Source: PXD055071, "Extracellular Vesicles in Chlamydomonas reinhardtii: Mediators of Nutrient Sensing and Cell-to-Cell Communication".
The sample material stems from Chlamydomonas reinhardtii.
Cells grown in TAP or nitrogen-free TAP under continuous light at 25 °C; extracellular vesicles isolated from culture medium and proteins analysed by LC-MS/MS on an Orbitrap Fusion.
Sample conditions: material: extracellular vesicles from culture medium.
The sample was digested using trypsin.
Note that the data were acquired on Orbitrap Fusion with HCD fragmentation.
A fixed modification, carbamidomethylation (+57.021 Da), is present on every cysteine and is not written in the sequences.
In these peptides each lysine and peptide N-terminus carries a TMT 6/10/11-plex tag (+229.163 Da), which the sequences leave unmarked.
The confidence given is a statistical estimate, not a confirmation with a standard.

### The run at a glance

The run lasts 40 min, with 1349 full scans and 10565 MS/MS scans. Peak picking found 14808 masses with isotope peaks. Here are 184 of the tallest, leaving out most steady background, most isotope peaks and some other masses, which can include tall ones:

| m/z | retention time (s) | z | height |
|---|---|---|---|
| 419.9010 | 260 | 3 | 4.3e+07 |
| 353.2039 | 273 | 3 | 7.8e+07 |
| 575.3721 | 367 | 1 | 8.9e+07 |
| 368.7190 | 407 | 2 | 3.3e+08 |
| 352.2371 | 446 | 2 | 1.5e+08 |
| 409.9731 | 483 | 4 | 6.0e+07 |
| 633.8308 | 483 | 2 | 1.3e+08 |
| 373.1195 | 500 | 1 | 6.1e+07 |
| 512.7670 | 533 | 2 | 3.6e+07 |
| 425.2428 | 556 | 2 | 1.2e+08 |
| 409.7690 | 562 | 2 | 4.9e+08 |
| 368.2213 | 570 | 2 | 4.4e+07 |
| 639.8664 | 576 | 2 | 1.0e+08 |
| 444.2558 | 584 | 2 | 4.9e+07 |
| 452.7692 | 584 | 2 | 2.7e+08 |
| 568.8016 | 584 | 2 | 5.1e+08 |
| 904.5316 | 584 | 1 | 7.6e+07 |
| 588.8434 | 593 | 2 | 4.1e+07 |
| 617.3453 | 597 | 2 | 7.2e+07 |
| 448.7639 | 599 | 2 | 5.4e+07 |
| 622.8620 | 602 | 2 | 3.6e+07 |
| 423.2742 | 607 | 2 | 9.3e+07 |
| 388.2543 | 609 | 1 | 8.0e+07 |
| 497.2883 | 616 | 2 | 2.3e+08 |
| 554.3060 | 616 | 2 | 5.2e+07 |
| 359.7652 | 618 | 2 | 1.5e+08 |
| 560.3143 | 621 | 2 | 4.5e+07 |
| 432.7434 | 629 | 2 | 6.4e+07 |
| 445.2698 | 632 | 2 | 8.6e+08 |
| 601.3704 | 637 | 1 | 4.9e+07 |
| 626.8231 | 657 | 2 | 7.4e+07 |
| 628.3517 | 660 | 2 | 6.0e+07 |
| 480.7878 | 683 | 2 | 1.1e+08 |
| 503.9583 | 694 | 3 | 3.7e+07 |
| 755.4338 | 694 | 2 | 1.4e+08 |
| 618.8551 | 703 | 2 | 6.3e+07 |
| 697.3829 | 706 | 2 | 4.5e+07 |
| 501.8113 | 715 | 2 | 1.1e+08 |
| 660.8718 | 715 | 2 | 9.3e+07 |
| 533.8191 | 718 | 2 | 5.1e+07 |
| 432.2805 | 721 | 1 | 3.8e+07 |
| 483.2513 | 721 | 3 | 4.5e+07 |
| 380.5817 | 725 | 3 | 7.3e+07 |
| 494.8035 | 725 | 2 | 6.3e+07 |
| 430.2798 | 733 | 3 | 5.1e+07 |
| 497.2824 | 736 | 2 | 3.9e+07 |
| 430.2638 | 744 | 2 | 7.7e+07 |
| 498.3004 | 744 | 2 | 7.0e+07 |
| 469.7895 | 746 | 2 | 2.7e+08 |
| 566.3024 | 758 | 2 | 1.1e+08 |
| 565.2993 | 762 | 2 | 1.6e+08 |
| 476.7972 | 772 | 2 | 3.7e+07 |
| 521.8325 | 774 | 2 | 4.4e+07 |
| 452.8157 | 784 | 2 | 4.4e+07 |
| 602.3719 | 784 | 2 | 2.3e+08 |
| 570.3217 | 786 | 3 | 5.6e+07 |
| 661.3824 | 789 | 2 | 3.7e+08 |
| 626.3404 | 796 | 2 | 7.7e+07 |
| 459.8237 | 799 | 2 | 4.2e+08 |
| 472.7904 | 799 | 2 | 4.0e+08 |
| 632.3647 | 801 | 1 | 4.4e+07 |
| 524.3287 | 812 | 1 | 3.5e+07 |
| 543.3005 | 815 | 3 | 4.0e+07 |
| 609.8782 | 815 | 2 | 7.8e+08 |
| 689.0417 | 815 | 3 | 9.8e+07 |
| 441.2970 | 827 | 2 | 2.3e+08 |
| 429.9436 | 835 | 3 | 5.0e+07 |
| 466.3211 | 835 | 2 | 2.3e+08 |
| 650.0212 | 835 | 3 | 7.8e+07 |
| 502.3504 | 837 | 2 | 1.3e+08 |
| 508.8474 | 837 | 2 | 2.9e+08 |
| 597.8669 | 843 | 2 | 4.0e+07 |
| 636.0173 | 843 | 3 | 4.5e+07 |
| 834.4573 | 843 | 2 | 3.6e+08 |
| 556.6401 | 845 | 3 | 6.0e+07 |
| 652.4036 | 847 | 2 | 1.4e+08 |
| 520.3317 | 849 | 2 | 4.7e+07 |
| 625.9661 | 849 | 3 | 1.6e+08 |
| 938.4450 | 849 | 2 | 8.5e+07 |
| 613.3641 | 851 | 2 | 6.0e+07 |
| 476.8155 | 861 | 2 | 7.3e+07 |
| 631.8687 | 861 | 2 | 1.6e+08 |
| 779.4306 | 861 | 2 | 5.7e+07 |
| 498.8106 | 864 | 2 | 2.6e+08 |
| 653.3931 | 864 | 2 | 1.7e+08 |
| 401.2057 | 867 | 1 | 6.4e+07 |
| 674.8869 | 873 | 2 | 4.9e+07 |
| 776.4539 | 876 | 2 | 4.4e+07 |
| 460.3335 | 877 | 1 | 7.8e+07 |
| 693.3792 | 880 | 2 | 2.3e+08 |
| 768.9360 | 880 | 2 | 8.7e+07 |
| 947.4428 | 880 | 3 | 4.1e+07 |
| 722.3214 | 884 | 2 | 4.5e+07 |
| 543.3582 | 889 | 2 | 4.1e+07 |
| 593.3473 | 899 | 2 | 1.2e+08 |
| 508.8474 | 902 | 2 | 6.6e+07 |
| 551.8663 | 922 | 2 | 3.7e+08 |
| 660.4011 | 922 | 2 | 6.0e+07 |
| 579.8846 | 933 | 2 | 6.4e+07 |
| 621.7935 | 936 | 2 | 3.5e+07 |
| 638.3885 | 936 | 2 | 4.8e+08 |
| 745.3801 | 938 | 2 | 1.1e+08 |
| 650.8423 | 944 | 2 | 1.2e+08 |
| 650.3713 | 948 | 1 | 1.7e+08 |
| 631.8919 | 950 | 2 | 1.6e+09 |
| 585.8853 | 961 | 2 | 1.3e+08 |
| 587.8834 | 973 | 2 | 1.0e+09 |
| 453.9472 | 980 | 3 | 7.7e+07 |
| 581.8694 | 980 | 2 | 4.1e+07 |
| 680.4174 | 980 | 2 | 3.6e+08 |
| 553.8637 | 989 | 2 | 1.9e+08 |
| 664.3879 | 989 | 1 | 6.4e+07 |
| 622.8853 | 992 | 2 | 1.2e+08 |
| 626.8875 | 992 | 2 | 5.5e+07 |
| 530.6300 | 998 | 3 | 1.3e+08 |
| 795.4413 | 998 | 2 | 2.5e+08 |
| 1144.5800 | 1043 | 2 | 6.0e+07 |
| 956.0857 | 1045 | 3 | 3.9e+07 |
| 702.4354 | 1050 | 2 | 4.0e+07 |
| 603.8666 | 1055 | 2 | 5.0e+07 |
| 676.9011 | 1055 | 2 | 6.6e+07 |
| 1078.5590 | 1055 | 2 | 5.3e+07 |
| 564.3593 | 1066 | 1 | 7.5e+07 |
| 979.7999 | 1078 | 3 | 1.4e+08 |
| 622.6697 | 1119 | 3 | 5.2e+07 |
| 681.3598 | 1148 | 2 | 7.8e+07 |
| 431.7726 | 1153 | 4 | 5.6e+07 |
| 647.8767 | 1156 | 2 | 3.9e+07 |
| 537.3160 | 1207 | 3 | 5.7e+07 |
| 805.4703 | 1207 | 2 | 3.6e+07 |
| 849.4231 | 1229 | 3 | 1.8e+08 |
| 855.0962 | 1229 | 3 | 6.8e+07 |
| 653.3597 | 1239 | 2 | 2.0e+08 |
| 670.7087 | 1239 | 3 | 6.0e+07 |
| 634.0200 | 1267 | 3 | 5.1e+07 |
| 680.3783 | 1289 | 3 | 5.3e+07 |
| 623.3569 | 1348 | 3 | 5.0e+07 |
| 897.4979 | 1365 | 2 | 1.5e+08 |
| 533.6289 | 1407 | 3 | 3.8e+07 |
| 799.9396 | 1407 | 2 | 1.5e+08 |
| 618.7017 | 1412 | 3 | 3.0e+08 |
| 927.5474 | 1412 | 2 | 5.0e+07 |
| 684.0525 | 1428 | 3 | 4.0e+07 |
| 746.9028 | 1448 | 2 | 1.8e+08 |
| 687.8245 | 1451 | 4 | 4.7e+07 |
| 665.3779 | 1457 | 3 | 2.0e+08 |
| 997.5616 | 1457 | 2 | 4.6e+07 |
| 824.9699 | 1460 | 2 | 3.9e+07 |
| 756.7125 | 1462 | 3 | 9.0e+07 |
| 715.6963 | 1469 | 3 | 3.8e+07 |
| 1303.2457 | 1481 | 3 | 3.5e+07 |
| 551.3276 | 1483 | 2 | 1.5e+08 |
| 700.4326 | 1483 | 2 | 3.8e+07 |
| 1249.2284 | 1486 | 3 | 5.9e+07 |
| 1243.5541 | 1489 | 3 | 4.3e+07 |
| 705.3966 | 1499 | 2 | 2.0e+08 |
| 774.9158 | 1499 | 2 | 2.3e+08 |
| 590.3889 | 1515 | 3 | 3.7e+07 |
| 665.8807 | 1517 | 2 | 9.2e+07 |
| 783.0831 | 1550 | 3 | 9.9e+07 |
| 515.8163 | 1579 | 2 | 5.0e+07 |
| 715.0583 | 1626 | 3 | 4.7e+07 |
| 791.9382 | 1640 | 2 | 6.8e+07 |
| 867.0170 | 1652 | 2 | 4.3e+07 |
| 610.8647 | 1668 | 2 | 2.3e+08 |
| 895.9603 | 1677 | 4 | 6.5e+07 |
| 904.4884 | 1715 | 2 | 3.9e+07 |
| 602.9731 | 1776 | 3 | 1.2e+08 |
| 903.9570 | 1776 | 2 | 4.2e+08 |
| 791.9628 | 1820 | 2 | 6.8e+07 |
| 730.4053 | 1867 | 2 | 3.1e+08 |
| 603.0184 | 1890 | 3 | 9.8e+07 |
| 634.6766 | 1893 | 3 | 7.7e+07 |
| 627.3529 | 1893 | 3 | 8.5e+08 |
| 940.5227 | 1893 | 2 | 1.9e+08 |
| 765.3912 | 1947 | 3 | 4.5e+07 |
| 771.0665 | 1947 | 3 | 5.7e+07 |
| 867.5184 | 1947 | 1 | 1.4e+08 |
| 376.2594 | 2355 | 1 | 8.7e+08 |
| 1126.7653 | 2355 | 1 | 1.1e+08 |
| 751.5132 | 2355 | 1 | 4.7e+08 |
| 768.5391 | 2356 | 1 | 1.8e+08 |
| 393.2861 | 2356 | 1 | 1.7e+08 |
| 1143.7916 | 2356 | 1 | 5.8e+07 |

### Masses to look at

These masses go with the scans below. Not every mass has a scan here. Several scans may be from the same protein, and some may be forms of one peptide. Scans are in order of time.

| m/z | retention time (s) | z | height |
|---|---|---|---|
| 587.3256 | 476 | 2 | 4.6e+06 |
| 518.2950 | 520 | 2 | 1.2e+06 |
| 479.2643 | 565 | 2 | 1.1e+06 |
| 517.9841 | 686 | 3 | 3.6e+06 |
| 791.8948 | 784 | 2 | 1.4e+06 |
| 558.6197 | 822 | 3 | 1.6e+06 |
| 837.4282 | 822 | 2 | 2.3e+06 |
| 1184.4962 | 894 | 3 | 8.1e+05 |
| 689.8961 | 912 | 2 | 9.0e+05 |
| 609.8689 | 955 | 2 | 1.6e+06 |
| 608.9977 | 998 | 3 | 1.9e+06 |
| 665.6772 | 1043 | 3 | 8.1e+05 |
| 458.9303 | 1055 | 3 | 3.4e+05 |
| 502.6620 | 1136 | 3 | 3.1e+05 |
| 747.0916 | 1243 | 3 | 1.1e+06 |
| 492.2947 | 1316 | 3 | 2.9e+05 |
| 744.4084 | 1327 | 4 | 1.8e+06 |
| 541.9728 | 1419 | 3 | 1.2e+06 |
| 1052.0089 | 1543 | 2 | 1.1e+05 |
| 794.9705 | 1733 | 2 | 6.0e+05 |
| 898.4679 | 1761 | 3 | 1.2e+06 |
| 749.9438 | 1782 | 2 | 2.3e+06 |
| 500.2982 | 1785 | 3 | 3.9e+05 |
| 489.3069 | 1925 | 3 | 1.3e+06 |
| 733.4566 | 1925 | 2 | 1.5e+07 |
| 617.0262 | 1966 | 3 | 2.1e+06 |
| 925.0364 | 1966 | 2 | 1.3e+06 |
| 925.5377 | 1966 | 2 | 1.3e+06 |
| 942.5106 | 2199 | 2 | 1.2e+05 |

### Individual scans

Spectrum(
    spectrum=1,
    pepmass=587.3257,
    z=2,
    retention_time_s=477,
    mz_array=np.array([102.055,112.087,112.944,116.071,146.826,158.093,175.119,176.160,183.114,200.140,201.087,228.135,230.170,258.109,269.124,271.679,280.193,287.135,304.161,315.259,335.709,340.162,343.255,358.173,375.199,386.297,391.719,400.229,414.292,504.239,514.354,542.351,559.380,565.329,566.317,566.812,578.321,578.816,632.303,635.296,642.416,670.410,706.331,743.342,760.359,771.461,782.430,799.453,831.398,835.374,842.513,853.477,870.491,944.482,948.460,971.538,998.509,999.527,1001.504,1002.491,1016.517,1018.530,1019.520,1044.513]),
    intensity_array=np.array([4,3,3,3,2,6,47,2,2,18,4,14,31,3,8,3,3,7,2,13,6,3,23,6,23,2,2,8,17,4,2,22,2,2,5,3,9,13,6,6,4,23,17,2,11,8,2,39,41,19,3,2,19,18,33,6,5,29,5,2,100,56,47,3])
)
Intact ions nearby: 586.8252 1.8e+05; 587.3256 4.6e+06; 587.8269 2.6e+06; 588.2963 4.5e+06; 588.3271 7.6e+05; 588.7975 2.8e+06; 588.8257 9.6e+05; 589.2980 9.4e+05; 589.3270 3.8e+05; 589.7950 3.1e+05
Ranking:
1. LAQQEAER: very high, 99%
Source protein: SAP domain-containing protein (CHLRE_15g635650v5, A0A0M5MUP5)
Fragment annotation:
| m/z | ion |
|---|---|
| 175.119 | y(1) |
| 831.398 | y(7) |
| 799.453 | b(5) |
| 230.170 | cleaved tag |
| 999.527 | b(7) |
| 375.199 | y(3) |
| 343.255 | b(1) |
| 670.410 | b(4) |
| 542.351 | b(3) |
| 870.491 | b(6) |
| 414.292 | b(2) |
| 578.816 | p-17^2 |
| 315.259 | a(1) |
| 760.359 | y(6) |
| 578.321 | p-18^2 |
| 771.461 | a(5) |
| 287.135 | y(2)-17 |
| 158.093 | y(1)-17 |
| 632.303 | y(5) |
| 971.538 | a(7) |
| 358.173 | y(3)-17 |
| 201.087 | internal-EA |
| 642.416 | a(4) |
| 504.239 | y(4) |
| 102.055 | Imm-E |
| 112.087 | Imm-R-17 |
| 258.109 | internal-QE |
| 782.430 | b(5)-17 |
| 514.354 | a(3) |
| 304.161 | y(2) |
| 386.297 | a(2) |

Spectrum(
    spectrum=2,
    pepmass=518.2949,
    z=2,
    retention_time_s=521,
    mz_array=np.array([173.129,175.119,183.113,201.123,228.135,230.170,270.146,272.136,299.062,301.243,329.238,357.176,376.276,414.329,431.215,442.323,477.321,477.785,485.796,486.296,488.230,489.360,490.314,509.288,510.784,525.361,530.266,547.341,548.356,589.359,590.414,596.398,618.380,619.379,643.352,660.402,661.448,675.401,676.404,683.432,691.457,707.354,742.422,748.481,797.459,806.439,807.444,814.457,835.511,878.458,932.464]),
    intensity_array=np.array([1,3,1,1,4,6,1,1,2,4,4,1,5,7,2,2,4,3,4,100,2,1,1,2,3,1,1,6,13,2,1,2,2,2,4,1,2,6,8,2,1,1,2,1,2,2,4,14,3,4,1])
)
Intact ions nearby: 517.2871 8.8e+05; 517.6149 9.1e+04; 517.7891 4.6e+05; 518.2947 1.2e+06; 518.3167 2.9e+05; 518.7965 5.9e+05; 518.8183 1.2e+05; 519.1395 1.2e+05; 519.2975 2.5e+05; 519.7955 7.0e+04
Ranking:
1. VIM(ox)ASNR: high, 90%
Source protein: Translocon Sec61/SecY plug domain-containing protein (CHLRE_03g171350v5, A8IEL6)
Fragment annotation:
| m/z | ion |
|---|---|
| 486.296 | p-64^2 |
| 414.329 | a(2) |
| 230.170 | cleaved tag |
| 643.352 | y(6)-64 |
| 301.243 | a(1) |
| 329.238 | b(1) |
| 175.119 | y(1) |
| 442.323 | b(2) |
| 596.398 | b(4)-64 |
| 683.432 | b(5)-64 |
| 509.288 | p-18^2 |
| 589.359 | b(3) |
| 530.266 | y(5)-64 |
| 525.361 | b(3)-64 |
| 707.354 | y(6) |
| 660.402 | b(4) |
| 272.136 | y(2)-17 |

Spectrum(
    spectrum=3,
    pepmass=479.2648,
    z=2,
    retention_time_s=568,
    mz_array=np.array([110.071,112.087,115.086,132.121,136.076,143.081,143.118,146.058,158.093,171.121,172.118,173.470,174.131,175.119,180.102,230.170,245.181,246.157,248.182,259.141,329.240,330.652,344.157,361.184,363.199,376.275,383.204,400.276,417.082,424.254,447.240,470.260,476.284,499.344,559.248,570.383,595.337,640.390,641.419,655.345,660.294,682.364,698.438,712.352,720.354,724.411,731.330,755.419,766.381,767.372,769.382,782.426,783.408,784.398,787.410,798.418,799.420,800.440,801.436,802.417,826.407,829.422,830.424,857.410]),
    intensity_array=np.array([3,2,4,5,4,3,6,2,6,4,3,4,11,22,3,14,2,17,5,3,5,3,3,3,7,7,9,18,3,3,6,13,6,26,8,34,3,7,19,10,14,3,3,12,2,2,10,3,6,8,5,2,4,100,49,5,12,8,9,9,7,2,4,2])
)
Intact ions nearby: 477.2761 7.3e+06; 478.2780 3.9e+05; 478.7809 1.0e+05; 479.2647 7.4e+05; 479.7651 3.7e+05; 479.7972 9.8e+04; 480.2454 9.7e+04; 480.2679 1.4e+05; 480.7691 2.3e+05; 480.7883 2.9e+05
Ranking: not identified

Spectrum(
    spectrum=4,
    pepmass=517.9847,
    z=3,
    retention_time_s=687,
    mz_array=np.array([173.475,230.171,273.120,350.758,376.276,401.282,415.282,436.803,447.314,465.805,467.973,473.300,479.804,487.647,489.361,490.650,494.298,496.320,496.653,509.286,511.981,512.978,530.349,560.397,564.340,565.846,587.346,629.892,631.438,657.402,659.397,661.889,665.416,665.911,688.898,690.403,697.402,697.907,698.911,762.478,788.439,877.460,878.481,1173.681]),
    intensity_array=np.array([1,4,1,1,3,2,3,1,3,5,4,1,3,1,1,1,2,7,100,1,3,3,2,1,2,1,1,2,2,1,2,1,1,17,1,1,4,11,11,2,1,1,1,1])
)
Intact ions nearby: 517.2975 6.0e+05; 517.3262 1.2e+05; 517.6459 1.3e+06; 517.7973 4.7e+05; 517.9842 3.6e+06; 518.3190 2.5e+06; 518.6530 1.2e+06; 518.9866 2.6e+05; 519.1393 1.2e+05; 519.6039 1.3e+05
Ranking:
1. KLEEM(ox)AK: high, 90%
Source protein: Phosphoglycerate kinase, chloroplastic (P41758)
Fragment annotation:
| m/z | ion |
|---|---|
| 496.653 | p-64^3 |
| 230.171 | cleaved tag |
| 479.804 | b(4)^2 |
| 415.282 | b(3)^2 |
| 376.276 | y(1) |
| 511.981 | p-18^3 |
| 447.314 | y(2) |
| 530.349 | y(3)-64 |
| 659.397 | y(4)-64 |
| 788.439 | y(5)-64 |
| 350.758 | b(2)^2 |

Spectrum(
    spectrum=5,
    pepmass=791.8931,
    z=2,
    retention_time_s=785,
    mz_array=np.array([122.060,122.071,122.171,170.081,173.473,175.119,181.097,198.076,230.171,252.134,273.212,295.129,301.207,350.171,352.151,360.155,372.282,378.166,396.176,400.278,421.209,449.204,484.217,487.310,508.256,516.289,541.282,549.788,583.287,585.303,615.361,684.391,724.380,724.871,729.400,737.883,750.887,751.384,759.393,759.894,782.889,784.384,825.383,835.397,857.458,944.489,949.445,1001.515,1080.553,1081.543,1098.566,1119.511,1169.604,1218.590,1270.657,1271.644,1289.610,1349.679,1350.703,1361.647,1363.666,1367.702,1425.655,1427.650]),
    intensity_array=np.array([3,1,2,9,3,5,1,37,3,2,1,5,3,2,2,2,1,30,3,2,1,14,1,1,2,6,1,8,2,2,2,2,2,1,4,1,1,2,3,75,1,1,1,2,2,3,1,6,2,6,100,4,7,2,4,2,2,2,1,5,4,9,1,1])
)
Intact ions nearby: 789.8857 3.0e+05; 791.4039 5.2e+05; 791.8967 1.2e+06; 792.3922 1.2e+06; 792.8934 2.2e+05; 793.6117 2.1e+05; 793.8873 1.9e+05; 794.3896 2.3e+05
Ranking:
1. AVSM(ox)NPTEGLM(diox)R: low, 40%
2. other: low, 60%
Source protein: ATP synthase subunit beta, chloroplastic (atpB, P06541), if the peptide is right
Fragment annotation:
| m/z | ion |
|---|---|
| 759.894 | p-64^2 |
| 175.119 | y(1) |
| 1119.511 | y(10)-64 |
| 230.171 | cleaved tag |
| 301.207 | b(1) |
| 508.256 | y(4) |
| 400.278 | b(2) |
| 684.391 | b(5)-64 |
| 1218.590 | y(11)-64 |
| 835.397 | y(7) |
| 273.212 | a(1) |
| 782.889 | p-18^2 |
| 949.445 | y(8) |
| 372.282 | a(2) |
| 487.310 | b(3) |

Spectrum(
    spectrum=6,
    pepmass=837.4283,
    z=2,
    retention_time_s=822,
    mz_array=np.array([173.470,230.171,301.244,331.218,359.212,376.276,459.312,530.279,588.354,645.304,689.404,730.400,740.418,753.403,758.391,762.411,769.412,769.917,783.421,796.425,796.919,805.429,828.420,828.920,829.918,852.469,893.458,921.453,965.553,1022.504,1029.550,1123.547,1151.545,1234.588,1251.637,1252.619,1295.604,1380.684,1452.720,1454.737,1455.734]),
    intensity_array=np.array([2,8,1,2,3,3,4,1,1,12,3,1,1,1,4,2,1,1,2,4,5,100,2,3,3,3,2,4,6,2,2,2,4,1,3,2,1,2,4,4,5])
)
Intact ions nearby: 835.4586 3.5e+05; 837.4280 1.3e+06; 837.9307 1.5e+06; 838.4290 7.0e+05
Ranking:
1. EGNDLYTEM(ox)K: very high, 99%
Source protein: ATP synthase subunit beta, chloroplastic (atpB, P06541)
Fragment annotation:
| m/z | ion |
|---|---|
| 805.429 | p-64^2 |
| 645.304 | b(4) |
| 230.171 | cleaved tag |
| 965.553 | y(6)-64 |
| 758.391 | b(5) |
| 459.312 | y(2)-64 |
| 921.453 | b(6) |
| 1151.545 | b(8) |
| 376.276 | y(1) |
| 359.212 | b(1) |
| 1251.637 | y(9)-64 |
| 852.469 | y(5)-64 |
| 689.404 | y(4)-64 |
| 828.920 | p-17^2 |
| 1022.504 | b(7) |
| 828.420 | p-18^2 |
| 1123.547 | a(8) |
| 1029.550 | y(6) |
| 893.458 | a(6) |
| 331.218 | a(1) |
| 588.354 | y(3)-64 |
| 1234.588 | b(9)-64 |
| 730.400 | a(5) |
| 753.403 | y(4) |
| 530.279 | b(3) |

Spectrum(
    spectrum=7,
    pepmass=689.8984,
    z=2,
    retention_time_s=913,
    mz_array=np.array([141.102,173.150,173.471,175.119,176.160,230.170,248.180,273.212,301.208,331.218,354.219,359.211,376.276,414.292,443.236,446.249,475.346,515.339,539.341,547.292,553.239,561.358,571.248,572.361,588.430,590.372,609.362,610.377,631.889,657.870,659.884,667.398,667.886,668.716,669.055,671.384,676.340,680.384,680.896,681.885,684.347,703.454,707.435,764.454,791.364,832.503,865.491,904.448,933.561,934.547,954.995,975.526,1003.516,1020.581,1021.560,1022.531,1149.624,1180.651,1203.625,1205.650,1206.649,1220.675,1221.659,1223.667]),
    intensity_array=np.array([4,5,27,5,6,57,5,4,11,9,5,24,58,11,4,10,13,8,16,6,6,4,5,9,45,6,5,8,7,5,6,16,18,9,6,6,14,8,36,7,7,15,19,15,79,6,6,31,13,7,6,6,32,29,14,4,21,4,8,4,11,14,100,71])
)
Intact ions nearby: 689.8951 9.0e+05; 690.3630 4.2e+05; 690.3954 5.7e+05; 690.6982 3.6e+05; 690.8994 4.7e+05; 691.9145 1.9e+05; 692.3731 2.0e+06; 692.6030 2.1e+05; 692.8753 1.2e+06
Ranking:
1. ESTEDLVK: very high, 99%
Source protein: Dynein gamma chain, flagellar outer arm (ODA2, Q39575)
Fragment annotation:
| m/z | ion |
|---|---|
| 791.364 | b(5) |
| 376.276 | y(1) |
| 230.170 | cleaved tag |
| 588.430 | y(3) |
| 680.896 | p-18^2 |
| 1003.516 | b(7) |
| 904.448 | b(6) |
| 1020.581 | y(7) |
| 359.211 | b(1) |
| 703.454 | y(4) |
| 676.340 | b(4) |
| 933.561 | y(6) |
| 475.346 | y(2) |
| 446.249 | b(2) |
| 331.218 | a(1) |
| 832.503 | y(5) |
| 547.292 | b(3) |
| 975.526 | a(7) |

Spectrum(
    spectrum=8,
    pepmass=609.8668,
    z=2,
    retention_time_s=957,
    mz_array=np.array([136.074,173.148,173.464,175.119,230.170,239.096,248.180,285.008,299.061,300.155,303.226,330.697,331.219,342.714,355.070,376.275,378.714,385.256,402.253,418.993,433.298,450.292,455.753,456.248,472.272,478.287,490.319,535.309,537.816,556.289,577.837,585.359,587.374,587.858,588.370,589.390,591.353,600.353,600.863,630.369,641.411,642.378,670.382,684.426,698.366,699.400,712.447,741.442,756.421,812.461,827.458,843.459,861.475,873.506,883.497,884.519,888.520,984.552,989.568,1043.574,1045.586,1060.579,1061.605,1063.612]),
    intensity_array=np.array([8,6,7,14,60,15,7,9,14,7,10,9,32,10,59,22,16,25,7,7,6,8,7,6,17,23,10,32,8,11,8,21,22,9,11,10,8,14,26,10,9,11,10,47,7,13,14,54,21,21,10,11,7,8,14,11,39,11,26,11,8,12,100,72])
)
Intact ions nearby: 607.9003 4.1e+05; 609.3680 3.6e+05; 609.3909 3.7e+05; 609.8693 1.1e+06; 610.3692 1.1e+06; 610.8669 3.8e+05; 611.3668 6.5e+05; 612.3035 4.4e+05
Ranking:
1. TFGPPGGK: very high, 99%
Source protein: Dynein gamma chain, flagellar outer arm (ODA2, Q39575)
Fragment annotation:
| m/z | ion |
|---|---|
| 230.170 | cleaved tag |
| 741.442 | y(6) |
| 684.426 | y(5) |
| 888.520 | y(7) |
| 331.219 | b(1) |
| 535.309 | b(3) |
| 600.863 | p-18^2 |
| 478.287 | b(2) |
| 376.275 | y(1) |
| 587.374 | y(4) |
| 843.459 | b(7) |
| 490.319 | y(3) |
| 303.226 | a(1) |
| 342.714 | y(5)^2 |
| 450.292 | a(2) |
| 433.298 | y(2) |

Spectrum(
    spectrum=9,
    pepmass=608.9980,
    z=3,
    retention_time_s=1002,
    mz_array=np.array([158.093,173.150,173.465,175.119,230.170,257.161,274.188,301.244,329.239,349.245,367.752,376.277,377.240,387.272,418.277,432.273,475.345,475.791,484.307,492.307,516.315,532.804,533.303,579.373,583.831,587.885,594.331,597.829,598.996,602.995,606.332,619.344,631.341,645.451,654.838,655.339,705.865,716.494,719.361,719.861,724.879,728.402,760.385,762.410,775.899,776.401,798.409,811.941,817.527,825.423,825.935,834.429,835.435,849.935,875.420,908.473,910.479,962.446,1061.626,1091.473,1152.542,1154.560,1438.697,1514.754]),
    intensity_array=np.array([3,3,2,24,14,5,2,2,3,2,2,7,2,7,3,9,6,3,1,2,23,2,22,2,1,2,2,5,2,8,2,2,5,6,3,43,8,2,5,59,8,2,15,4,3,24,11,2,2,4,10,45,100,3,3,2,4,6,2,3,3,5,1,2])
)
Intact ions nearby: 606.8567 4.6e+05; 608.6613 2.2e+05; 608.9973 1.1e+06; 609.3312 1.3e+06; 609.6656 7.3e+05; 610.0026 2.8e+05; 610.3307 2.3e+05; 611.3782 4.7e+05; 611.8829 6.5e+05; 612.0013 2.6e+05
Ranking:
1. FKESDEDEIVR: very high, 99%
Source protein: Protein kinase domain-containing protein (CHLRE_12g538300v5, A0A2K3D5B0)
Fragment annotation:
| m/z | ion |
|---|---|
| 719.861 | b(8)^2 |
| 655.339 | b(7)^2 |
| 776.401 | b(9)^2 |
| 175.119 | y(1) |
| 516.315 | y(4) |
| 533.303 | b(5)^2 |
| 760.385 | y(6) |
| 230.170 | cleaved tag |
| 825.935 | b(10)^2 |
| 432.273 | b(3)^2 |
| 602.995 | p-18^3 |
| 724.879 | y(10)^2 |
| 387.272 | y(3) |
| 962.446 | y(8) |
| 257.161 | y(2)-17 |
| 597.829 | b(6)^2 |
| 631.341 | y(5) |
| 875.420 | y(7) |
| 158.093 | y(1)-17 |
| 475.791 | b(4)^2 |
| 367.752 | b(2)^2 |
| 716.494 | b(2)-18 |
| 377.240 | b(1) |
| 274.188 | y(2) |
| 349.245 | a(1) |

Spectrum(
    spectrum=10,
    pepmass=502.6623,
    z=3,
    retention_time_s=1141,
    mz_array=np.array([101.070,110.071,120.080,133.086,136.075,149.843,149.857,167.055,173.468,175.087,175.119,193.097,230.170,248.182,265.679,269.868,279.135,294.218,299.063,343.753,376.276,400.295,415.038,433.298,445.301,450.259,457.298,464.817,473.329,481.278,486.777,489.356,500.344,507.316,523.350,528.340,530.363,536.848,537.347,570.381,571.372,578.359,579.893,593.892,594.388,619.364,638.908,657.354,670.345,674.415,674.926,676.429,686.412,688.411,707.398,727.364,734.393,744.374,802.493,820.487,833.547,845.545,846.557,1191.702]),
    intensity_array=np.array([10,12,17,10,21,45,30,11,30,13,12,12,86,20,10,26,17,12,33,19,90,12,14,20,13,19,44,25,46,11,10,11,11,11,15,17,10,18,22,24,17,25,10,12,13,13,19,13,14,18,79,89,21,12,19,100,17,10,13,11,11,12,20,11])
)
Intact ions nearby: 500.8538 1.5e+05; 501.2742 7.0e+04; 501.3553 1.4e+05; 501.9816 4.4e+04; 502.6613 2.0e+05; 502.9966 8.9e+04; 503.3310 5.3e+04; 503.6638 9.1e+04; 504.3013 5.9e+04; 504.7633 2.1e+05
Ranking:
1. KVIEAMK: high, 95%
Source protein: GBF-interacting protein 1 N-terminal domain-containing protein (CHLRE_09g397549v5, A0A2K3DEQ6)
Fragment annotation:
| m/z | ion |
|---|---|
| 376.276 | y(1) |
| 230.170 | cleaved tag |
| 578.359 | y(3) |
| 464.817 | b(4)^2 |
| 707.398 | y(4) |
| 343.753 | b(2)^2 |
| 400.295 | b(3)^2 |
| 294.218 | b(1)^2 |
| 507.316 | y(2) |
| 820.487 | y(5) |

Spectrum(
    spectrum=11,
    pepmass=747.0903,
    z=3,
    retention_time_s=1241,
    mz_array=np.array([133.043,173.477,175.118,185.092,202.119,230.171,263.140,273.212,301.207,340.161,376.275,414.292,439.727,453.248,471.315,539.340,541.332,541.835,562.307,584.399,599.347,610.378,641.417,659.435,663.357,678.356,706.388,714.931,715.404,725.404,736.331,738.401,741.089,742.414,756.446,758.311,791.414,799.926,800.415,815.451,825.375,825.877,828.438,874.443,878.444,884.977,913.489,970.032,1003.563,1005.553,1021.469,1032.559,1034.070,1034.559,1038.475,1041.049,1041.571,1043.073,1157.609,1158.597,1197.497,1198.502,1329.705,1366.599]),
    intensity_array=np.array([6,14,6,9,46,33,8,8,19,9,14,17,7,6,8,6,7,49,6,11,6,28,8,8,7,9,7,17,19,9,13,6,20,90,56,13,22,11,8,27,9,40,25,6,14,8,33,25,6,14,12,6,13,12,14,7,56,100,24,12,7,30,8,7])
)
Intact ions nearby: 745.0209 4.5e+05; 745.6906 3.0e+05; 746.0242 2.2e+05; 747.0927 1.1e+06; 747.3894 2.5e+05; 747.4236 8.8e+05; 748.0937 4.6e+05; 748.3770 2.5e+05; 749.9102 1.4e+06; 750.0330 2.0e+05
Ranking:
1. AIGLGN(deam)GSAADKDAYK: very high, 99%
Source protein: glutamate synthase (ferredoxin) (CHLRE_12g514050v5, A0A2K3D3L7)
Fragment annotation:
| m/z | ion |
|---|---|
| 742.414 | y(10)^2 |
| 756.446 | b(6) |
| 541.835 | y(5)^2 |
| 913.489 | y(14)^2 |
| 230.171 | cleaved tag |
| 610.378 | y(3) |
| 815.451 | b(13)^2 |
| 970.032 | y(15)^2 |
| 828.438 | y(12)^2 |
| 1157.609 | b(11) |
| 791.414 | y(11)-17^2 |
| 741.089 | p-18^3 |
| 301.207 | b(1) |
| 414.292 | b(2) |
| 376.275 | y(1) |
| 799.926 | y(11)^2 |
| 584.399 | b(4) |
| 725.404 | y(4) |
| 471.315 | b(3) |
| 641.417 | b(5) |
| 273.212 | a(1) |
| 884.977 | y(13)^2 |
| 599.347 | y(6)^2 |
| 539.340 | y(2) |

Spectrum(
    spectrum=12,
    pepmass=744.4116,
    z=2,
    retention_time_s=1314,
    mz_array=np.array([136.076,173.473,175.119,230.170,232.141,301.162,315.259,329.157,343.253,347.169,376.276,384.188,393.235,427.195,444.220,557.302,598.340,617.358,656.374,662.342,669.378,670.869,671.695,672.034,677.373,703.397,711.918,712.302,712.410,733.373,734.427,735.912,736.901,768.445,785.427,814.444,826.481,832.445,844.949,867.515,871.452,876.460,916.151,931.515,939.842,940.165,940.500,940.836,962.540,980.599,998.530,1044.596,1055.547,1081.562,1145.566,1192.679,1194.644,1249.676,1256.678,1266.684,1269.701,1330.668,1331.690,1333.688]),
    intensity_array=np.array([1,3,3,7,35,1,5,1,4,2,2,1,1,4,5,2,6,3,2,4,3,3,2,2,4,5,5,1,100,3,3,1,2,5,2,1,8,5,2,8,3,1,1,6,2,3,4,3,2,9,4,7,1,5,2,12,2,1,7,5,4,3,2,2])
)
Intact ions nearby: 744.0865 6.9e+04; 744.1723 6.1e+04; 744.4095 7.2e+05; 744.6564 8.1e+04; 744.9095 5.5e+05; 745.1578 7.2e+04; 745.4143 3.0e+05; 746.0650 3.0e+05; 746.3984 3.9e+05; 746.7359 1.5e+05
Ranking:
1. LM(ox)GDAVVLPN(deam)GR: very high, 99%
Source protein: FAS1 domain-containing protein (CHLRE_16g693950v5, A0A2K3CSC7)
Fragment annotation:
| m/z | ion |
|---|---|
| 712.410 | p-64^2 |
| 232.141 | y(2) |
| 1192.679 | b(10)-64 |
| 980.599 | b(8)-64 |
| 826.481 | y(8) |
| 867.515 | b(7)-64 |
| 230.170 | cleaved tag |
| 1256.678 | b(10) |
| 1044.596 | b(8) |
| 931.515 | b(7) |
| 598.340 | b(4)-64 |
| 768.445 | b(6)-64 |
| 832.445 | b(6) |
| 444.220 | y(4) |
| 1081.562 | y(11)-64 |
| 315.259 | a(1) |
| 343.253 | b(1) |
| 427.195 | y(4)-17 |
| 662.342 | b(4) |
| 998.530 | y(10) |
| 175.119 | y(1) |
| 669.378 | b(5)-64 |
| 733.373 | b(5) |
| 347.169 | y(3) |
| 557.302 | y(5) |
| 656.374 | y(6) |
| 1145.566 | y(11) |
| 329.157 | y(3)-18 |
| 814.444 | b(6)-18 |

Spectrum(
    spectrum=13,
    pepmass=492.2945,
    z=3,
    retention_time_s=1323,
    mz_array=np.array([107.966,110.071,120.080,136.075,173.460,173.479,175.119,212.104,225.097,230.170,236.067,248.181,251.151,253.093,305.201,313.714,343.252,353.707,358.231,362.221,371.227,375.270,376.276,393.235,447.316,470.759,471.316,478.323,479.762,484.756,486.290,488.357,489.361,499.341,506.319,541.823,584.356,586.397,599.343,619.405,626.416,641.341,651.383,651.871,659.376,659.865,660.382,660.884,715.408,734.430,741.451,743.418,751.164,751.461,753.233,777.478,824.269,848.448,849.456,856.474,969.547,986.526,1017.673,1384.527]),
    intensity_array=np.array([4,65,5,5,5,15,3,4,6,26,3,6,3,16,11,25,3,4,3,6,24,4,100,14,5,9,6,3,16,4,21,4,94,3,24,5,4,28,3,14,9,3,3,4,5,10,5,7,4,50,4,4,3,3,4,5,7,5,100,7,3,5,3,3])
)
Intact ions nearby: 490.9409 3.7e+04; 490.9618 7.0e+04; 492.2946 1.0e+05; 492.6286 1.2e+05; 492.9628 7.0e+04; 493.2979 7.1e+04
Ranking:
1. YLIDDHLK: very high, 99%
Source protein: Uncharacterized protein (CHLRE_06g270750v5, A0A2K3DND3)
Fragment annotation:
| m/z | ion |
|---|---|
| 849.456 | b(5) |
| 376.276 | y(1) |
| 489.361 | y(2) |
| 110.071 | Imm-H |
| 734.430 | b(4) |
| 230.170 | cleaved tag |
| 313.714 | y(3)^2 |
| 506.319 | b(2) |
| 371.227 | y(4)^2 |
| 486.290 | p-18^3 |
| 253.093 | internal-DH |
| 619.405 | b(3) |
| 393.235 | b(1) |
| 305.201 | y(3)-17^2 |
| 626.416 | y(3) |
| 856.474 | y(5) |
| 225.097 | internal-DH-28 |
| 362.221 | y(4)-18^2 |
| 136.075 | Imm-Y |
| 541.823 | y(7)^2 |
| 484.756 | b(6)-18^2 |
| 741.451 | y(4) |
| 478.323 | a(2) |
| 251.151 | internal-HL |

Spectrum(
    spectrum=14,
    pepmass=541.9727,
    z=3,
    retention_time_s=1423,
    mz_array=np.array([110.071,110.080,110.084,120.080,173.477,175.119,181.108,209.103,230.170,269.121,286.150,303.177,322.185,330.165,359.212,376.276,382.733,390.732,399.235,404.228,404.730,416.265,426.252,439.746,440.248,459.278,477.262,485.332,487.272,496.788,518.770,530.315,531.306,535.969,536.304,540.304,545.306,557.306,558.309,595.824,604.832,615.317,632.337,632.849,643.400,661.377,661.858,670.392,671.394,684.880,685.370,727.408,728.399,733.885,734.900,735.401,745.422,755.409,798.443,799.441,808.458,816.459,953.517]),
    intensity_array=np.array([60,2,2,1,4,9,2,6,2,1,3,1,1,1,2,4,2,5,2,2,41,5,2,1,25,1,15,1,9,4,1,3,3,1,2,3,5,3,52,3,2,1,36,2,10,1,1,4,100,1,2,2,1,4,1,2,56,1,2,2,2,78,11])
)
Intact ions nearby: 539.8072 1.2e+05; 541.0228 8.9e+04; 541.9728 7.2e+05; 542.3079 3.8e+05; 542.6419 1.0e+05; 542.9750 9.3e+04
Ranking:
1. EGAALHALSELQR: very high, 99%
Source protein: SAP domain-containing protein (CHLRE_15g635650v5, A0A0M5MUP5)
Fragment annotation:
| m/z | ion |
|---|---|
| 671.394 | b(5) |
| 816.459 | y(7) |
| 110.071 | Imm-H |
| 745.422 | y(6) |
| 558.309 | b(4) |
| 404.730 | b(6)^2 |
| 632.337 | y(5) |
| 440.248 | b(7)^2 |
| 477.262 | y(8)^2 |
| 953.517 | y(8) |
| 643.400 | a(5) |
| 487.272 | b(3) |
| 175.119 | y(1) |
| 209.103 | internal-HA |
| 416.265 | y(3) |
| 545.306 | y(4) |
| 496.788 | b(8)^2 |
| 595.824 | b(10)-18^2 |
| 530.315 | a(4) |
| 531.306 | b(9)-18^2 |
| 286.150 | y(2)-17 |
| 540.304 | b(9)^2 |
| 230.170 | cleaved tag |
| 604.832 | b(10)^2 |
| 536.304 | p-18^3 isotope |
| 181.108 | internal-HA-28 |
| 808.458 | b(6) |
| 799.441 | y(7)-18 isotope |
| 798.443 | y(7)-18 |
| 359.212 | b(1) |
| 399.235 | y(3)-17 |
| 727.408 | y(6)-18 |
| 459.278 | a(3) |
| 322.185 | internal-ALH |
| 535.969 | p-18^3 |
| 728.399 | y(6)-17 |
| 330.165 | internal-LSE |
| 303.177 | y(2) |

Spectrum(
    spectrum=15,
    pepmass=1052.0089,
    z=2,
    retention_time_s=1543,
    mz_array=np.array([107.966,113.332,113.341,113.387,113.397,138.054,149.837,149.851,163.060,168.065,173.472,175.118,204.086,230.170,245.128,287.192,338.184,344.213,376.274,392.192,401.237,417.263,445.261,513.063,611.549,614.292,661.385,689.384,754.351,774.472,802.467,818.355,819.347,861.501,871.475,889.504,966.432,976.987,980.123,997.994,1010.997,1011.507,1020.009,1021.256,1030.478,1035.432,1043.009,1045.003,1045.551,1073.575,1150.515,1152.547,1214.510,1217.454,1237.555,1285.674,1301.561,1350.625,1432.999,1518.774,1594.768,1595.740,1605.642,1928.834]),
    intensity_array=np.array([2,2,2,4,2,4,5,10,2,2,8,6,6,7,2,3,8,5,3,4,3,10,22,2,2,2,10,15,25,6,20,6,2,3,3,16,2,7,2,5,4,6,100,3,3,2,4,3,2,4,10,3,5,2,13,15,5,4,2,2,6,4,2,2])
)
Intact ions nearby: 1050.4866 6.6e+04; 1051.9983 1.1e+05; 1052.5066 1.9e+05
Ranking:
1. GGTPFISPSPDGM(ox)FEYR: very high, 99%
Source protein: FAS1 domain-containing protein (CHLRE_16g693950v5, A0A2K3CSC7)
Fragment annotation:
| m/z | ion |
|---|---|
| 1020.009 | p-64^2 |
| 754.351 | y(6)-64 |
| 445.261 | b(3) |
| 802.467 | b(6) |
| 889.504 | b(7) |
| 1285.674 | b(11) |
| 689.384 | b(5) |
| 1237.555 | y(11)-64 |
| 1150.515 | y(10)-64 |
| 417.263 | a(3) |
| 661.385 | a(5) |
| 338.184 | y(2) |
| 230.170 | cleaved tag |
| 774.472 | a(6) |
| 818.355 | y(6) |
| 175.118 | y(1) |
| 1301.561 | y(11) |
| 344.213 | b(2) |
| 1214.510 | y(10) |
| 1043.009 | p-18^2 |
| 1073.575 | b(9) |
| 871.475 | b(7)-18 |
| 287.192 | b(1) |
| 861.501 | a(7) |
| 966.432 | y(8)-64 |
| 614.292 | y(4) |

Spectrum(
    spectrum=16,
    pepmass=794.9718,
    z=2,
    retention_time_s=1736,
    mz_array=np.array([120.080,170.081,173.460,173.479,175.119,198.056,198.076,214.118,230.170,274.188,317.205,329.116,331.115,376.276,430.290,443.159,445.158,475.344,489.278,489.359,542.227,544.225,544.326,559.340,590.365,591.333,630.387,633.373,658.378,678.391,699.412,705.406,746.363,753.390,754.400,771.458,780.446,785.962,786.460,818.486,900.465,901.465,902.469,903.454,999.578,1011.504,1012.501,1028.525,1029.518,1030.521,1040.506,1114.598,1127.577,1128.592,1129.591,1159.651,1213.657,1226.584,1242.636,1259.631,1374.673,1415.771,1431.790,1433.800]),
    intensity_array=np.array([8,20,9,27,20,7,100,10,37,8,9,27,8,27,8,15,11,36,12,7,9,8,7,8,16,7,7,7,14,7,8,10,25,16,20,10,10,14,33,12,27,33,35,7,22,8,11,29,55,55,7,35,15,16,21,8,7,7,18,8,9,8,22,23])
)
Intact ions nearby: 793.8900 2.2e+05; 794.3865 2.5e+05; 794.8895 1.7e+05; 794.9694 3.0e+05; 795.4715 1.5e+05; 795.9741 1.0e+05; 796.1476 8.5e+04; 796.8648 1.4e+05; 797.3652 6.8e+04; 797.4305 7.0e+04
Ranking:
1. SLNNIIDDVK: very high, 99%
Source protein: Dynein gamma chain, flagellar outer arm (ODA2, Q39575)
Fragment annotation:
| m/z | ion |
|---|---|
| 230.170 | cleaved tag |
| 475.344 | y(2) |
| 1114.598 | b(8) |
| 786.460 | p-17^2 |
| 376.276 | y(1) |
| 999.578 | b(7) |
| 590.365 | y(3) |
| 658.378 | b(4) |
| 785.962 | p-18^2 |
| 818.486 | y(5) |
| 771.458 | b(5) |
| 705.406 | y(4) |
| 317.205 | b(1) |
| 1159.651 | y(8) |
| 430.290 | b(2) |
| 544.326 | b(3) |
| 1213.657 | b(9) |

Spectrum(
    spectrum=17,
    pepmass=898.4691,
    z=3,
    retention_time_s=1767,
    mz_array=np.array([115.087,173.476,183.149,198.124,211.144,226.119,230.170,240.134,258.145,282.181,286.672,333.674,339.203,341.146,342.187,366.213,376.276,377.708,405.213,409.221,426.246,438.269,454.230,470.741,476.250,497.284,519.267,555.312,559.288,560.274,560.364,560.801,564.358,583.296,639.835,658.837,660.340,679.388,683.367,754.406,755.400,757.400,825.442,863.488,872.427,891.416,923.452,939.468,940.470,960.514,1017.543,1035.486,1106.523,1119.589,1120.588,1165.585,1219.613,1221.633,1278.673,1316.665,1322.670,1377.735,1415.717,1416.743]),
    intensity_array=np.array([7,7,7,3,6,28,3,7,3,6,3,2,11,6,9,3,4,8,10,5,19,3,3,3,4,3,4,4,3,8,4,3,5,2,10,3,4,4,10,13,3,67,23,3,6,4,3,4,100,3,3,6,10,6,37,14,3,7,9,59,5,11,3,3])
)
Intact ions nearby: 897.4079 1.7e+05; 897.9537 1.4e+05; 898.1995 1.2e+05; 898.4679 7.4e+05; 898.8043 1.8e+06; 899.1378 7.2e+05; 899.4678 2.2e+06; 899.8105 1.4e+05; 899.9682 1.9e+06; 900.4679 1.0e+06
Ranking:
1. GGPNQAADPQLVPLAYDPYAPPGR: very high, 99%
Source protein: FAS1 domain-containing protein (CHLRE_16g693950v5, A0A2K3CSC7)
Fragment annotation:
| m/z | ion |
|---|---|
| 940.470 | b(8) |
| 757.400 | y(7) |
| 1316.665 | y(12) |
| 226.119 | internal-PQ |
| 825.442 | b(7) |
| 426.246 | y(4) |
| 1165.585 | b(10) |
| 754.406 | b(6) |
| 339.203 | internal-PQL |
| 1377.735 | b(12) |
| 1106.523 | y(10) |
| 683.367 | b(5) |
| 1278.673 | b(11) |
| 560.274 | internal-PLAYD |
| 183.149 | internal-PL-28 |
| 341.146 | internal-DPQ |
| 1035.486 | y(9) |
| 282.181 | internal-PLA |
| 211.144 | internal-PL |
| 872.427 | y(8) |
| 409.221 | y(4)-17 |
| 555.312 | b(4) |
| 198.124 | internal-PQ-28 |
| 658.837 | y(12)^2 |
| 438.269 | internal-PQLV |
| 1219.613 | y(11) |
| 454.230 | internal-DPQL |
| 497.284 | y(5) |
| 230.170 | cleaved tag |

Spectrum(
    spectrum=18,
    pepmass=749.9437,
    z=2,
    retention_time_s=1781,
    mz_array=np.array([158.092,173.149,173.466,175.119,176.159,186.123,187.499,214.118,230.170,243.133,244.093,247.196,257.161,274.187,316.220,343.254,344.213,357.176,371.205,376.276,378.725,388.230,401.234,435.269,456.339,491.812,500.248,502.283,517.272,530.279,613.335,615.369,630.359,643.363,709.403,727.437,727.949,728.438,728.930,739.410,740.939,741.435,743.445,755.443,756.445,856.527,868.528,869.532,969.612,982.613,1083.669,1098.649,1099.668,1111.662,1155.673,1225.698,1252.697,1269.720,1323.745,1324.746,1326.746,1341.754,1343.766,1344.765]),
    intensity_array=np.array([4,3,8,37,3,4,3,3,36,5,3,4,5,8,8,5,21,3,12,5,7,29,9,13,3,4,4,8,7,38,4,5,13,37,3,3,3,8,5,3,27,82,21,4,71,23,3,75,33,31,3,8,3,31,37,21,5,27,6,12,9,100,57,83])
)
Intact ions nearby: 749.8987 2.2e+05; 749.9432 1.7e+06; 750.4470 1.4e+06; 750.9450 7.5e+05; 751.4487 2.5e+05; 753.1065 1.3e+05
Ranking:
1. NGELLLLENVR: very high, 99%
Source protein: a variant or close relative of Phosphoglycerate kinase, chloroplastic (P41758)
Fragment annotation:
| m/z | ion |
|---|---|
| 741.435 | p-17^2 |
| 869.532 | b(6) |
| 756.445 | b(5) |
| 530.279 | b(3) |
| 175.119 | y(1) |
| 643.363 | b(4) |
| 1155.673 | y(10) |
| 230.170 | cleaved tag |
| 969.612 | y(8) |
| 1111.662 | b(8) |
| 982.613 | b(7) |
| 388.230 | y(3) |
| 740.939 | p-18^2 |
| 856.527 | y(7) |
| 1225.698 | b(9) |
| 344.213 | b(1) |
| 743.445 | y(6) |
| 630.359 | y(5) |
| 371.205 | y(3)-17 |
| 401.234 | b(2) |
| 274.187 | y(2) |
| 1098.649 | y(9) |
| 502.283 | a(3) |
| 316.220 | a(1) |
| 517.272 | y(4) |
| 257.161 | y(2)-17 |
| 243.133 | internal-EL |
| 615.369 | a(4) |
| 186.123 | internal-NV-28 |
| 613.335 | y(5)-17 |
| 500.248 | y(4)-17 |
| 158.092 | y(1)-17 |
| 357.176 | internal-LEN |
| 739.410 | b(5)-17 |
| 244.093 | internal-EN |
| 214.118 | internal-NV |

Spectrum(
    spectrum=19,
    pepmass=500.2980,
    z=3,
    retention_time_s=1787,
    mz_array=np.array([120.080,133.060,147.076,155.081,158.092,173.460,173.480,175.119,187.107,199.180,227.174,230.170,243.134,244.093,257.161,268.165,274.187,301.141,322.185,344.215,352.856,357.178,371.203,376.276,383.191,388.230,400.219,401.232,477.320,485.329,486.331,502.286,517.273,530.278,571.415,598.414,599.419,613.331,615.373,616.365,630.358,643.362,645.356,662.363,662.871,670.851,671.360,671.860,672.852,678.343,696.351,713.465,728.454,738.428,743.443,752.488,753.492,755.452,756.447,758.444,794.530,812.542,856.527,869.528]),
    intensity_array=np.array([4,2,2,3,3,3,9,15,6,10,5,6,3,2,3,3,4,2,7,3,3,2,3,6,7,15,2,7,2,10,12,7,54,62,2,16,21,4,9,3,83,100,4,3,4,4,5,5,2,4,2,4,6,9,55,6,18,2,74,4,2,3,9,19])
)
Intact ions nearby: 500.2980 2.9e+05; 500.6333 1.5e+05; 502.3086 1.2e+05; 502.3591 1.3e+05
The same neutral mass as scan 18, in a different charge state and at about the same time. Shared peaks include that scan's b(6), y(1), y(2), y(3), y(4), y(5), y(6) and y(7).
Ranking:
1. NGELLLLENVR: very high, 99%
Source protein: a variant or close relative of Phosphoglycerate kinase, chloroplastic (P41758)
Fragment annotation:
| m/z | ion |
|---|---|
| 643.362 | b(4) |
| 630.358 | y(5) |
| 756.447 | b(5) |
| 530.278 | b(3) |
| 743.443 | y(6) |
| 517.273 | y(4) |
| 869.528 | b(6) |
| 388.230 | y(3) |
| 175.119 | y(1) |
| 199.180 | internal-LL-28 |
| 856.527 | y(7) |
| 401.232 | b(2) |
| 502.286 | a(3) |
| 728.454 | a(5) |
| 230.170 | cleaved tag |
| 227.174 | internal-LL |
| 274.187 | y(2) |
| 613.331 | y(5)-17 |
| 371.203 | y(3)-17 |
| 243.134 | internal-EL |
| 158.092 | y(1)-17 |
| 257.161 | y(2)-17 |
| 344.215 | b(1) |
| 357.178 | internal-LEN |
| 244.093 | internal-EN |

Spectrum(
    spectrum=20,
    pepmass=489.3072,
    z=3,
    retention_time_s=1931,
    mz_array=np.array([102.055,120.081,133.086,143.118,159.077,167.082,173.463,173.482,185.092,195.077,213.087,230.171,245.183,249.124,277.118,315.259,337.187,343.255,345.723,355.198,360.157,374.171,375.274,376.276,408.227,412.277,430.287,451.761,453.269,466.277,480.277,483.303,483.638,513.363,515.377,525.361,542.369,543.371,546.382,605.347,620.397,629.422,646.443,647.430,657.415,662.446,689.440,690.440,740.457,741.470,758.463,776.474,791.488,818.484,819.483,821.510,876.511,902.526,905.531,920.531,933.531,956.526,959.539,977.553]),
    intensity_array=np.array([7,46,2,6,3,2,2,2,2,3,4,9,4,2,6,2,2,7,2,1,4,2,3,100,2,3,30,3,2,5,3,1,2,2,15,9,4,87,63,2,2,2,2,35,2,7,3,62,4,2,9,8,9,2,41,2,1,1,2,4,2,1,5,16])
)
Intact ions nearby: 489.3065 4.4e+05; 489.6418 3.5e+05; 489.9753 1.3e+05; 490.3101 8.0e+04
Ranking:
1. LSIFETGIK: very high, 99%
Source protein: ATP synthase subunit beta, chloroplastic (atpB, P06541)
Fragment annotation:
| m/z | ion |
|---|---|
| 376.276 | y(1) |
| 543.371 | b(3) |
| 546.382 | y(3) |
| 690.440 | b(4) |
| 120.081 | Imm-F |
| 819.483 | b(5) |
| 647.430 | y(4) |
| 430.287 | b(2) |
| 977.553 | b(7) |
| 515.377 | a(3) |
| 525.361 | b(3)-18 |
| 758.463 | y(5)-18 |
| 230.171 | cleaved tag |
| 791.488 | a(5) |
| 776.474 | y(5) |
| 102.055 | Imm-E |
| 662.446 | a(4) |
| 343.255 | b(1) |
| 277.118 | internal-FE |
| 959.539 | b(7)-18 |
| 920.531 | b(6) |
| 245.183 | y(2)^2 |
| 412.277 | b(2)-18 |
| 159.077 | internal-TG |
| 629.422 | y(4)-18 |
| 315.259 | a(1) |
| 249.124 | internal-FE-28 |
| 905.531 | y(6)-18 |
| 453.269 | y(6)-18^2 |
| 483.638 | p-18^3 isotope |
| 902.526 | b(6)-18 |
| 483.303 | p-18^3 |

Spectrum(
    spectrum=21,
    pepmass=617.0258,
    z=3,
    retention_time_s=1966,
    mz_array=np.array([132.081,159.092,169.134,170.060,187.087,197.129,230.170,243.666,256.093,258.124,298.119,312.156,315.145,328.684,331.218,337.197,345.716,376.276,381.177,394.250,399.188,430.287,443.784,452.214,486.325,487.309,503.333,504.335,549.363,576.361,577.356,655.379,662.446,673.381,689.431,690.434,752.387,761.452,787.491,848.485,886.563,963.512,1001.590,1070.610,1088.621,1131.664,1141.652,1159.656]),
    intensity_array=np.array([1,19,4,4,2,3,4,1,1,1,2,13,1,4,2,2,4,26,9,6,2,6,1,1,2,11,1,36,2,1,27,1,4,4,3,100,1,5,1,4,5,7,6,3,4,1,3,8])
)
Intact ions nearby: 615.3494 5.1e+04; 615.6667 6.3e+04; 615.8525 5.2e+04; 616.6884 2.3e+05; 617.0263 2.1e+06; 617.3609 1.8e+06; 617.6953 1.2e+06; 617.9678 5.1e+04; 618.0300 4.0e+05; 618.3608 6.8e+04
Ranking:
1. TVFLPVDSAWQK: very high, 99%
Source protein: FAS1 domain-containing protein (CHLRE_16g693950v5, A0A2K3CSC7)
Fragment annotation:
| m/z | ion |
|---|---|
| 690.434 | b(4) |
| 504.335 | y(2) |
| 577.356 | b(3) |
| 376.276 | y(1) |
| 159.092 | Imm-W |
| 312.156 | internal-PVD |
| 487.309 | y(2)-17 |
| 1159.656 | b(9) |
| 963.512 | y(6) |
| 1001.590 | b(7) |
| 430.287 | b(2) |
| 886.563 | b(6) |
| 761.452 | y(4) |
| 662.446 | a(4) |
| 230.170 | cleaved tag |
| 848.485 | y(5) |
| 1088.621 | b(8) |
| 169.134 | internal-PV-28 |
| 197.129 | internal-PV |
| 1141.652 | b(9)-18 |
| 1070.610 | b(8)-18 |
| 486.325 | y(2)-18 |
| 399.188 | internal-PVDS |
| 337.197 | y(3)-17^2 |
| 549.363 | a(3) |
| 331.218 | b(1) |
| 1131.664 | a(9) |
| 787.491 | b(5) |
| 315.145 | internal-WQ |
| 258.124 | internal-AW |

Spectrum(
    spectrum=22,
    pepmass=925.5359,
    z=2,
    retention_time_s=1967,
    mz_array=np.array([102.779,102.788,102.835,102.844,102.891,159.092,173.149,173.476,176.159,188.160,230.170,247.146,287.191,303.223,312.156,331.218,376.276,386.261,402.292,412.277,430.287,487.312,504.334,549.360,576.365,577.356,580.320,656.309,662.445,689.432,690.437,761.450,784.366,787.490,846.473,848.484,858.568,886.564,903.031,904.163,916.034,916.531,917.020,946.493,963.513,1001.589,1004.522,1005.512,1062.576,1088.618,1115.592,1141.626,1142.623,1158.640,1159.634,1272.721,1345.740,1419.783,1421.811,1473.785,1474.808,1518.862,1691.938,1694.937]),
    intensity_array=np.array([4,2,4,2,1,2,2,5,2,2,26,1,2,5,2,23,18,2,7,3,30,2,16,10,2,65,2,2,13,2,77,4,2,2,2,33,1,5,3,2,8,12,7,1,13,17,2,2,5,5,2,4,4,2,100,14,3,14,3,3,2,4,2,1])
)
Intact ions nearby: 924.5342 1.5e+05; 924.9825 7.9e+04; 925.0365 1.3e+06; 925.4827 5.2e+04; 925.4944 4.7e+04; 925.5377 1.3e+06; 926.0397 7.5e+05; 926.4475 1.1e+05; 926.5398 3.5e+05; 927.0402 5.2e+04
Ranking:
1. TVFLPVDSAWQK selected as M+1: very high, 99%
Source protein: FAS1 domain-containing protein (CHLRE_16g693950v5, A0A2K3CSC7)
Fragment annotation:
| m/z | ion |
|---|---|
| 690.437 | b(4) |
| 577.356 | b(3) |
| 848.484 | y(5) |
| 430.287 | b(2) |
| 230.170 | cleaved tag |
| 331.218 | b(1) |
| 376.276 | y(1) |
| 1001.589 | b(7) |
| 504.334 | y(2) |
| 1419.783 | y(10) |
| 1272.721 | y(9) |
| 662.445 | a(4) |
| 963.513 | y(6) |
| 916.531 | p-17^2 |
| 549.360 | a(3) |
| 916.034 | p-18^2 |
| 402.292 | a(2) |
| 886.564 | b(6) |
| 303.223 | a(1) |
| 1062.576 | y(7) |
| 1088.618 | b(8) |
| 1518.862 | y(11) |
| 761.450 | y(4) |
| 1345.740 | b(10) |
| 1473.785 | b(11) |
| 412.277 | b(2)-18 |
| 312.156 | internal-PVD |
| 159.092 | Imm-W |
| 487.312 | y(2)-17 |
| 656.309 | internal-PVDSAW |
| 787.490 | b(5) |
| 580.320 | y(8)^2 |
| 858.568 | a(6) |
| 946.493 | y(6)-17 |
| 247.146 | internal-VF |

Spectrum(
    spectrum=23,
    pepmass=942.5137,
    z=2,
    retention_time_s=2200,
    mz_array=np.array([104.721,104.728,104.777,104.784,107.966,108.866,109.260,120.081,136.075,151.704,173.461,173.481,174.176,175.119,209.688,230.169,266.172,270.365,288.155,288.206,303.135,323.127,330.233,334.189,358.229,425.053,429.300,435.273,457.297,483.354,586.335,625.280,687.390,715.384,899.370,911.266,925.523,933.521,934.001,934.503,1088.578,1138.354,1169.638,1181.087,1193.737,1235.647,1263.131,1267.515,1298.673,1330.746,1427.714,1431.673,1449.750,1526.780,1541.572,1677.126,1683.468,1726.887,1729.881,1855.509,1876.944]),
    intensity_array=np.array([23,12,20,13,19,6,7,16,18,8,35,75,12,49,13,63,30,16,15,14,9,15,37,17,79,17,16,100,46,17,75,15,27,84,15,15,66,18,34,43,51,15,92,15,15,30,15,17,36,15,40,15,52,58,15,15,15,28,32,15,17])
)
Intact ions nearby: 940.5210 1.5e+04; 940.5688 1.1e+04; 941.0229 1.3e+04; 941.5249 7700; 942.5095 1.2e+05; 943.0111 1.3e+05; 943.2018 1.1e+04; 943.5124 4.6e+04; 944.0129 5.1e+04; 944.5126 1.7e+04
Ranking:
1. QVEEPIYFVDFLR: very high, 99%
Source protein: Dynein gamma chain, flagellar outer arm (ODA2, Q39575)
Fragment annotation:
| m/z | ion |
|---|---|
| 435.273 | y(3) |
| 1169.638 | y(9) |
| 715.384 | b(4) |
| 358.229 | b(1) |
| 586.335 | b(3) |
| 925.523 | b(6) |
| 230.169 | cleaved tag |
| 1526.780 | y(12) |
| 1449.750 | b(10) |
| 1088.578 | b(7) |
| 175.119 | y(1) |
| 457.297 | b(2) |
| 934.503 | p-17^2 isotope |
| 1427.714 | y(11) |
| 330.233 | a(1) |
| 1298.673 | y(10) |
| 934.001 | p-17^2 |
| 1235.647 | b(8) |
| 687.390 | a(4) |
| 933.521 | p-18^2 |
| 136.075 | Imm-Y |
| 429.300 | a(2) |
| 120.081 | Imm-F |
| 288.206 | y(2) |

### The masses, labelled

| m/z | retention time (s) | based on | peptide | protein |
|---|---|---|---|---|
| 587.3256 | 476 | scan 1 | LAQQEAER | SAP domain-containing protein (A0A0M5MUP5) |
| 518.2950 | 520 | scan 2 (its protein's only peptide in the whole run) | VIM(ox)ASNR | Translocon Sec61/SecY plug domain-containing protein (A8IEL6) (rests on one peptide) |
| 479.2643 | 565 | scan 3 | no label | - |
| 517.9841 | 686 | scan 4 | KLEEM(ox)AK | Phosphoglycerate kinase, chloroplastic (P41758) |
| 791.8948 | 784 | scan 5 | AVSM(ox)NPTEGLM(diox)R (only a guess) | atpB, if the peptide is right |
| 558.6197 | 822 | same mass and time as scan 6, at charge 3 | EGNDLYTEM(ox)K | atpB |
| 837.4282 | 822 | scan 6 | EGNDLYTEM(ox)K | atpB |
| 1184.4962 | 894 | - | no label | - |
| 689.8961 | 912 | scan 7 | ESTEDLVK | ODA2 |
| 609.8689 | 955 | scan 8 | TFGPPGGK | ODA2 |
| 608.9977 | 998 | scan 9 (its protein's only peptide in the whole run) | FKESDEDEIVR | Protein kinase domain-containing protein (A0A2K3D5B0) (rests on one peptide) |
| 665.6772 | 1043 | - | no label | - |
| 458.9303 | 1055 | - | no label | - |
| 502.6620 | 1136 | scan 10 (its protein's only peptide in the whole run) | KVIEAMK | GBF-interacting protein 1 N-terminal domain-containing protein (A0A2K3DEQ6) (rests on one peptide) |
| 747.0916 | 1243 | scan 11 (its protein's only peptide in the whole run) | AIGLGN(deam)GSAADKDAYK | glutamate synthase (ferredoxin) (A0A2K3D3L7) (rests on one peptide) |
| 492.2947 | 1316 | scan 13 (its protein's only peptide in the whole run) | YLIDDHLK | Uncharacterized protein (A0A2K3DND3) (rests on one peptide) |
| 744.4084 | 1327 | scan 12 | LM(ox)GDAVVLPN(deam)GR | FAS1 domain-containing protein (A0A2K3CSC7) |
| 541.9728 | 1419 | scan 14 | EGAALHALSELQR | SAP domain-containing protein (A0A0M5MUP5) |
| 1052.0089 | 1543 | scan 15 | GGTPFISPSPDGM(ox)FEYR | FAS1 domain-containing protein (A0A2K3CSC7) |
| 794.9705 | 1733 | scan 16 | SLNNIIDDVK | ODA2 |
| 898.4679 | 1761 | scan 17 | GGPNQAADPQLVPLAYDPYAPPGR | FAS1 domain-containing protein (A0A2K3CSC7) |
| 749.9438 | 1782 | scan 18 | NGELLLLENVR | a variant or close relative of Phosphoglycerate kinase, chloroplastic (P41758) |
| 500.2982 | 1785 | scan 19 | NGELLLLENVR | a variant or close relative of Phosphoglycerate kinase, chloroplastic (P41758) |
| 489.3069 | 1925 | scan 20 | LSIFETGIK | atpB |
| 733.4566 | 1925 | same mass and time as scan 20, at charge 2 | LSIFETGIK | atpB |
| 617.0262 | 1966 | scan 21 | TVFLPVDSAWQK | FAS1 domain-containing protein (A0A2K3CSC7) |
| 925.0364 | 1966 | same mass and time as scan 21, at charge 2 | TVFLPVDSAWQK | FAS1 domain-containing protein (A0A2K3CSC7) |
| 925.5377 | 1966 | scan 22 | TVFLPVDSAWQK selected as M+1 | FAS1 domain-containing protein (A0A2K3CSC7) |
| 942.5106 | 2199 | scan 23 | QVEEPIYFVDFLR | ODA2 |

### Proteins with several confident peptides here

- Scans 1 and 14: 2 peptides of SAP domain-containing protein (CHLRE_15g635650v5, A0A0M5MUP5). These scans cover residues 1231-1238 and 2146-2158 of its 2794 residues.
- Scans 4, 18 and 19: 2 peptides of Phosphoglycerate kinase, chloroplastic (P41758) or of its close relatives.
- Scans 6 and 20: 2 peptides of ATP synthase subunit beta, chloroplastic (atpB, P06541). These scans cover residues 136-144 and 198-207 of its 481 residues. Scan 5 may belong here too.
- Scans 7, 8, 16 and 23: 4 peptides of Dynein gamma chain, flagellar outer arm (ODA2, Q39575). These scans cover residues 458-467, 1737-1744, 2478-2485 and 2712-2724 of its 4485 residues.
- Scans 12, 15, 17, 21 and 22: 4 peptides of FAS1 domain-containing protein (CHLRE_16g693950v5, A0A2K3CSC7). These scans cover residues 124-135, 660-671, 688-711 and 750-766 of its 927 residues.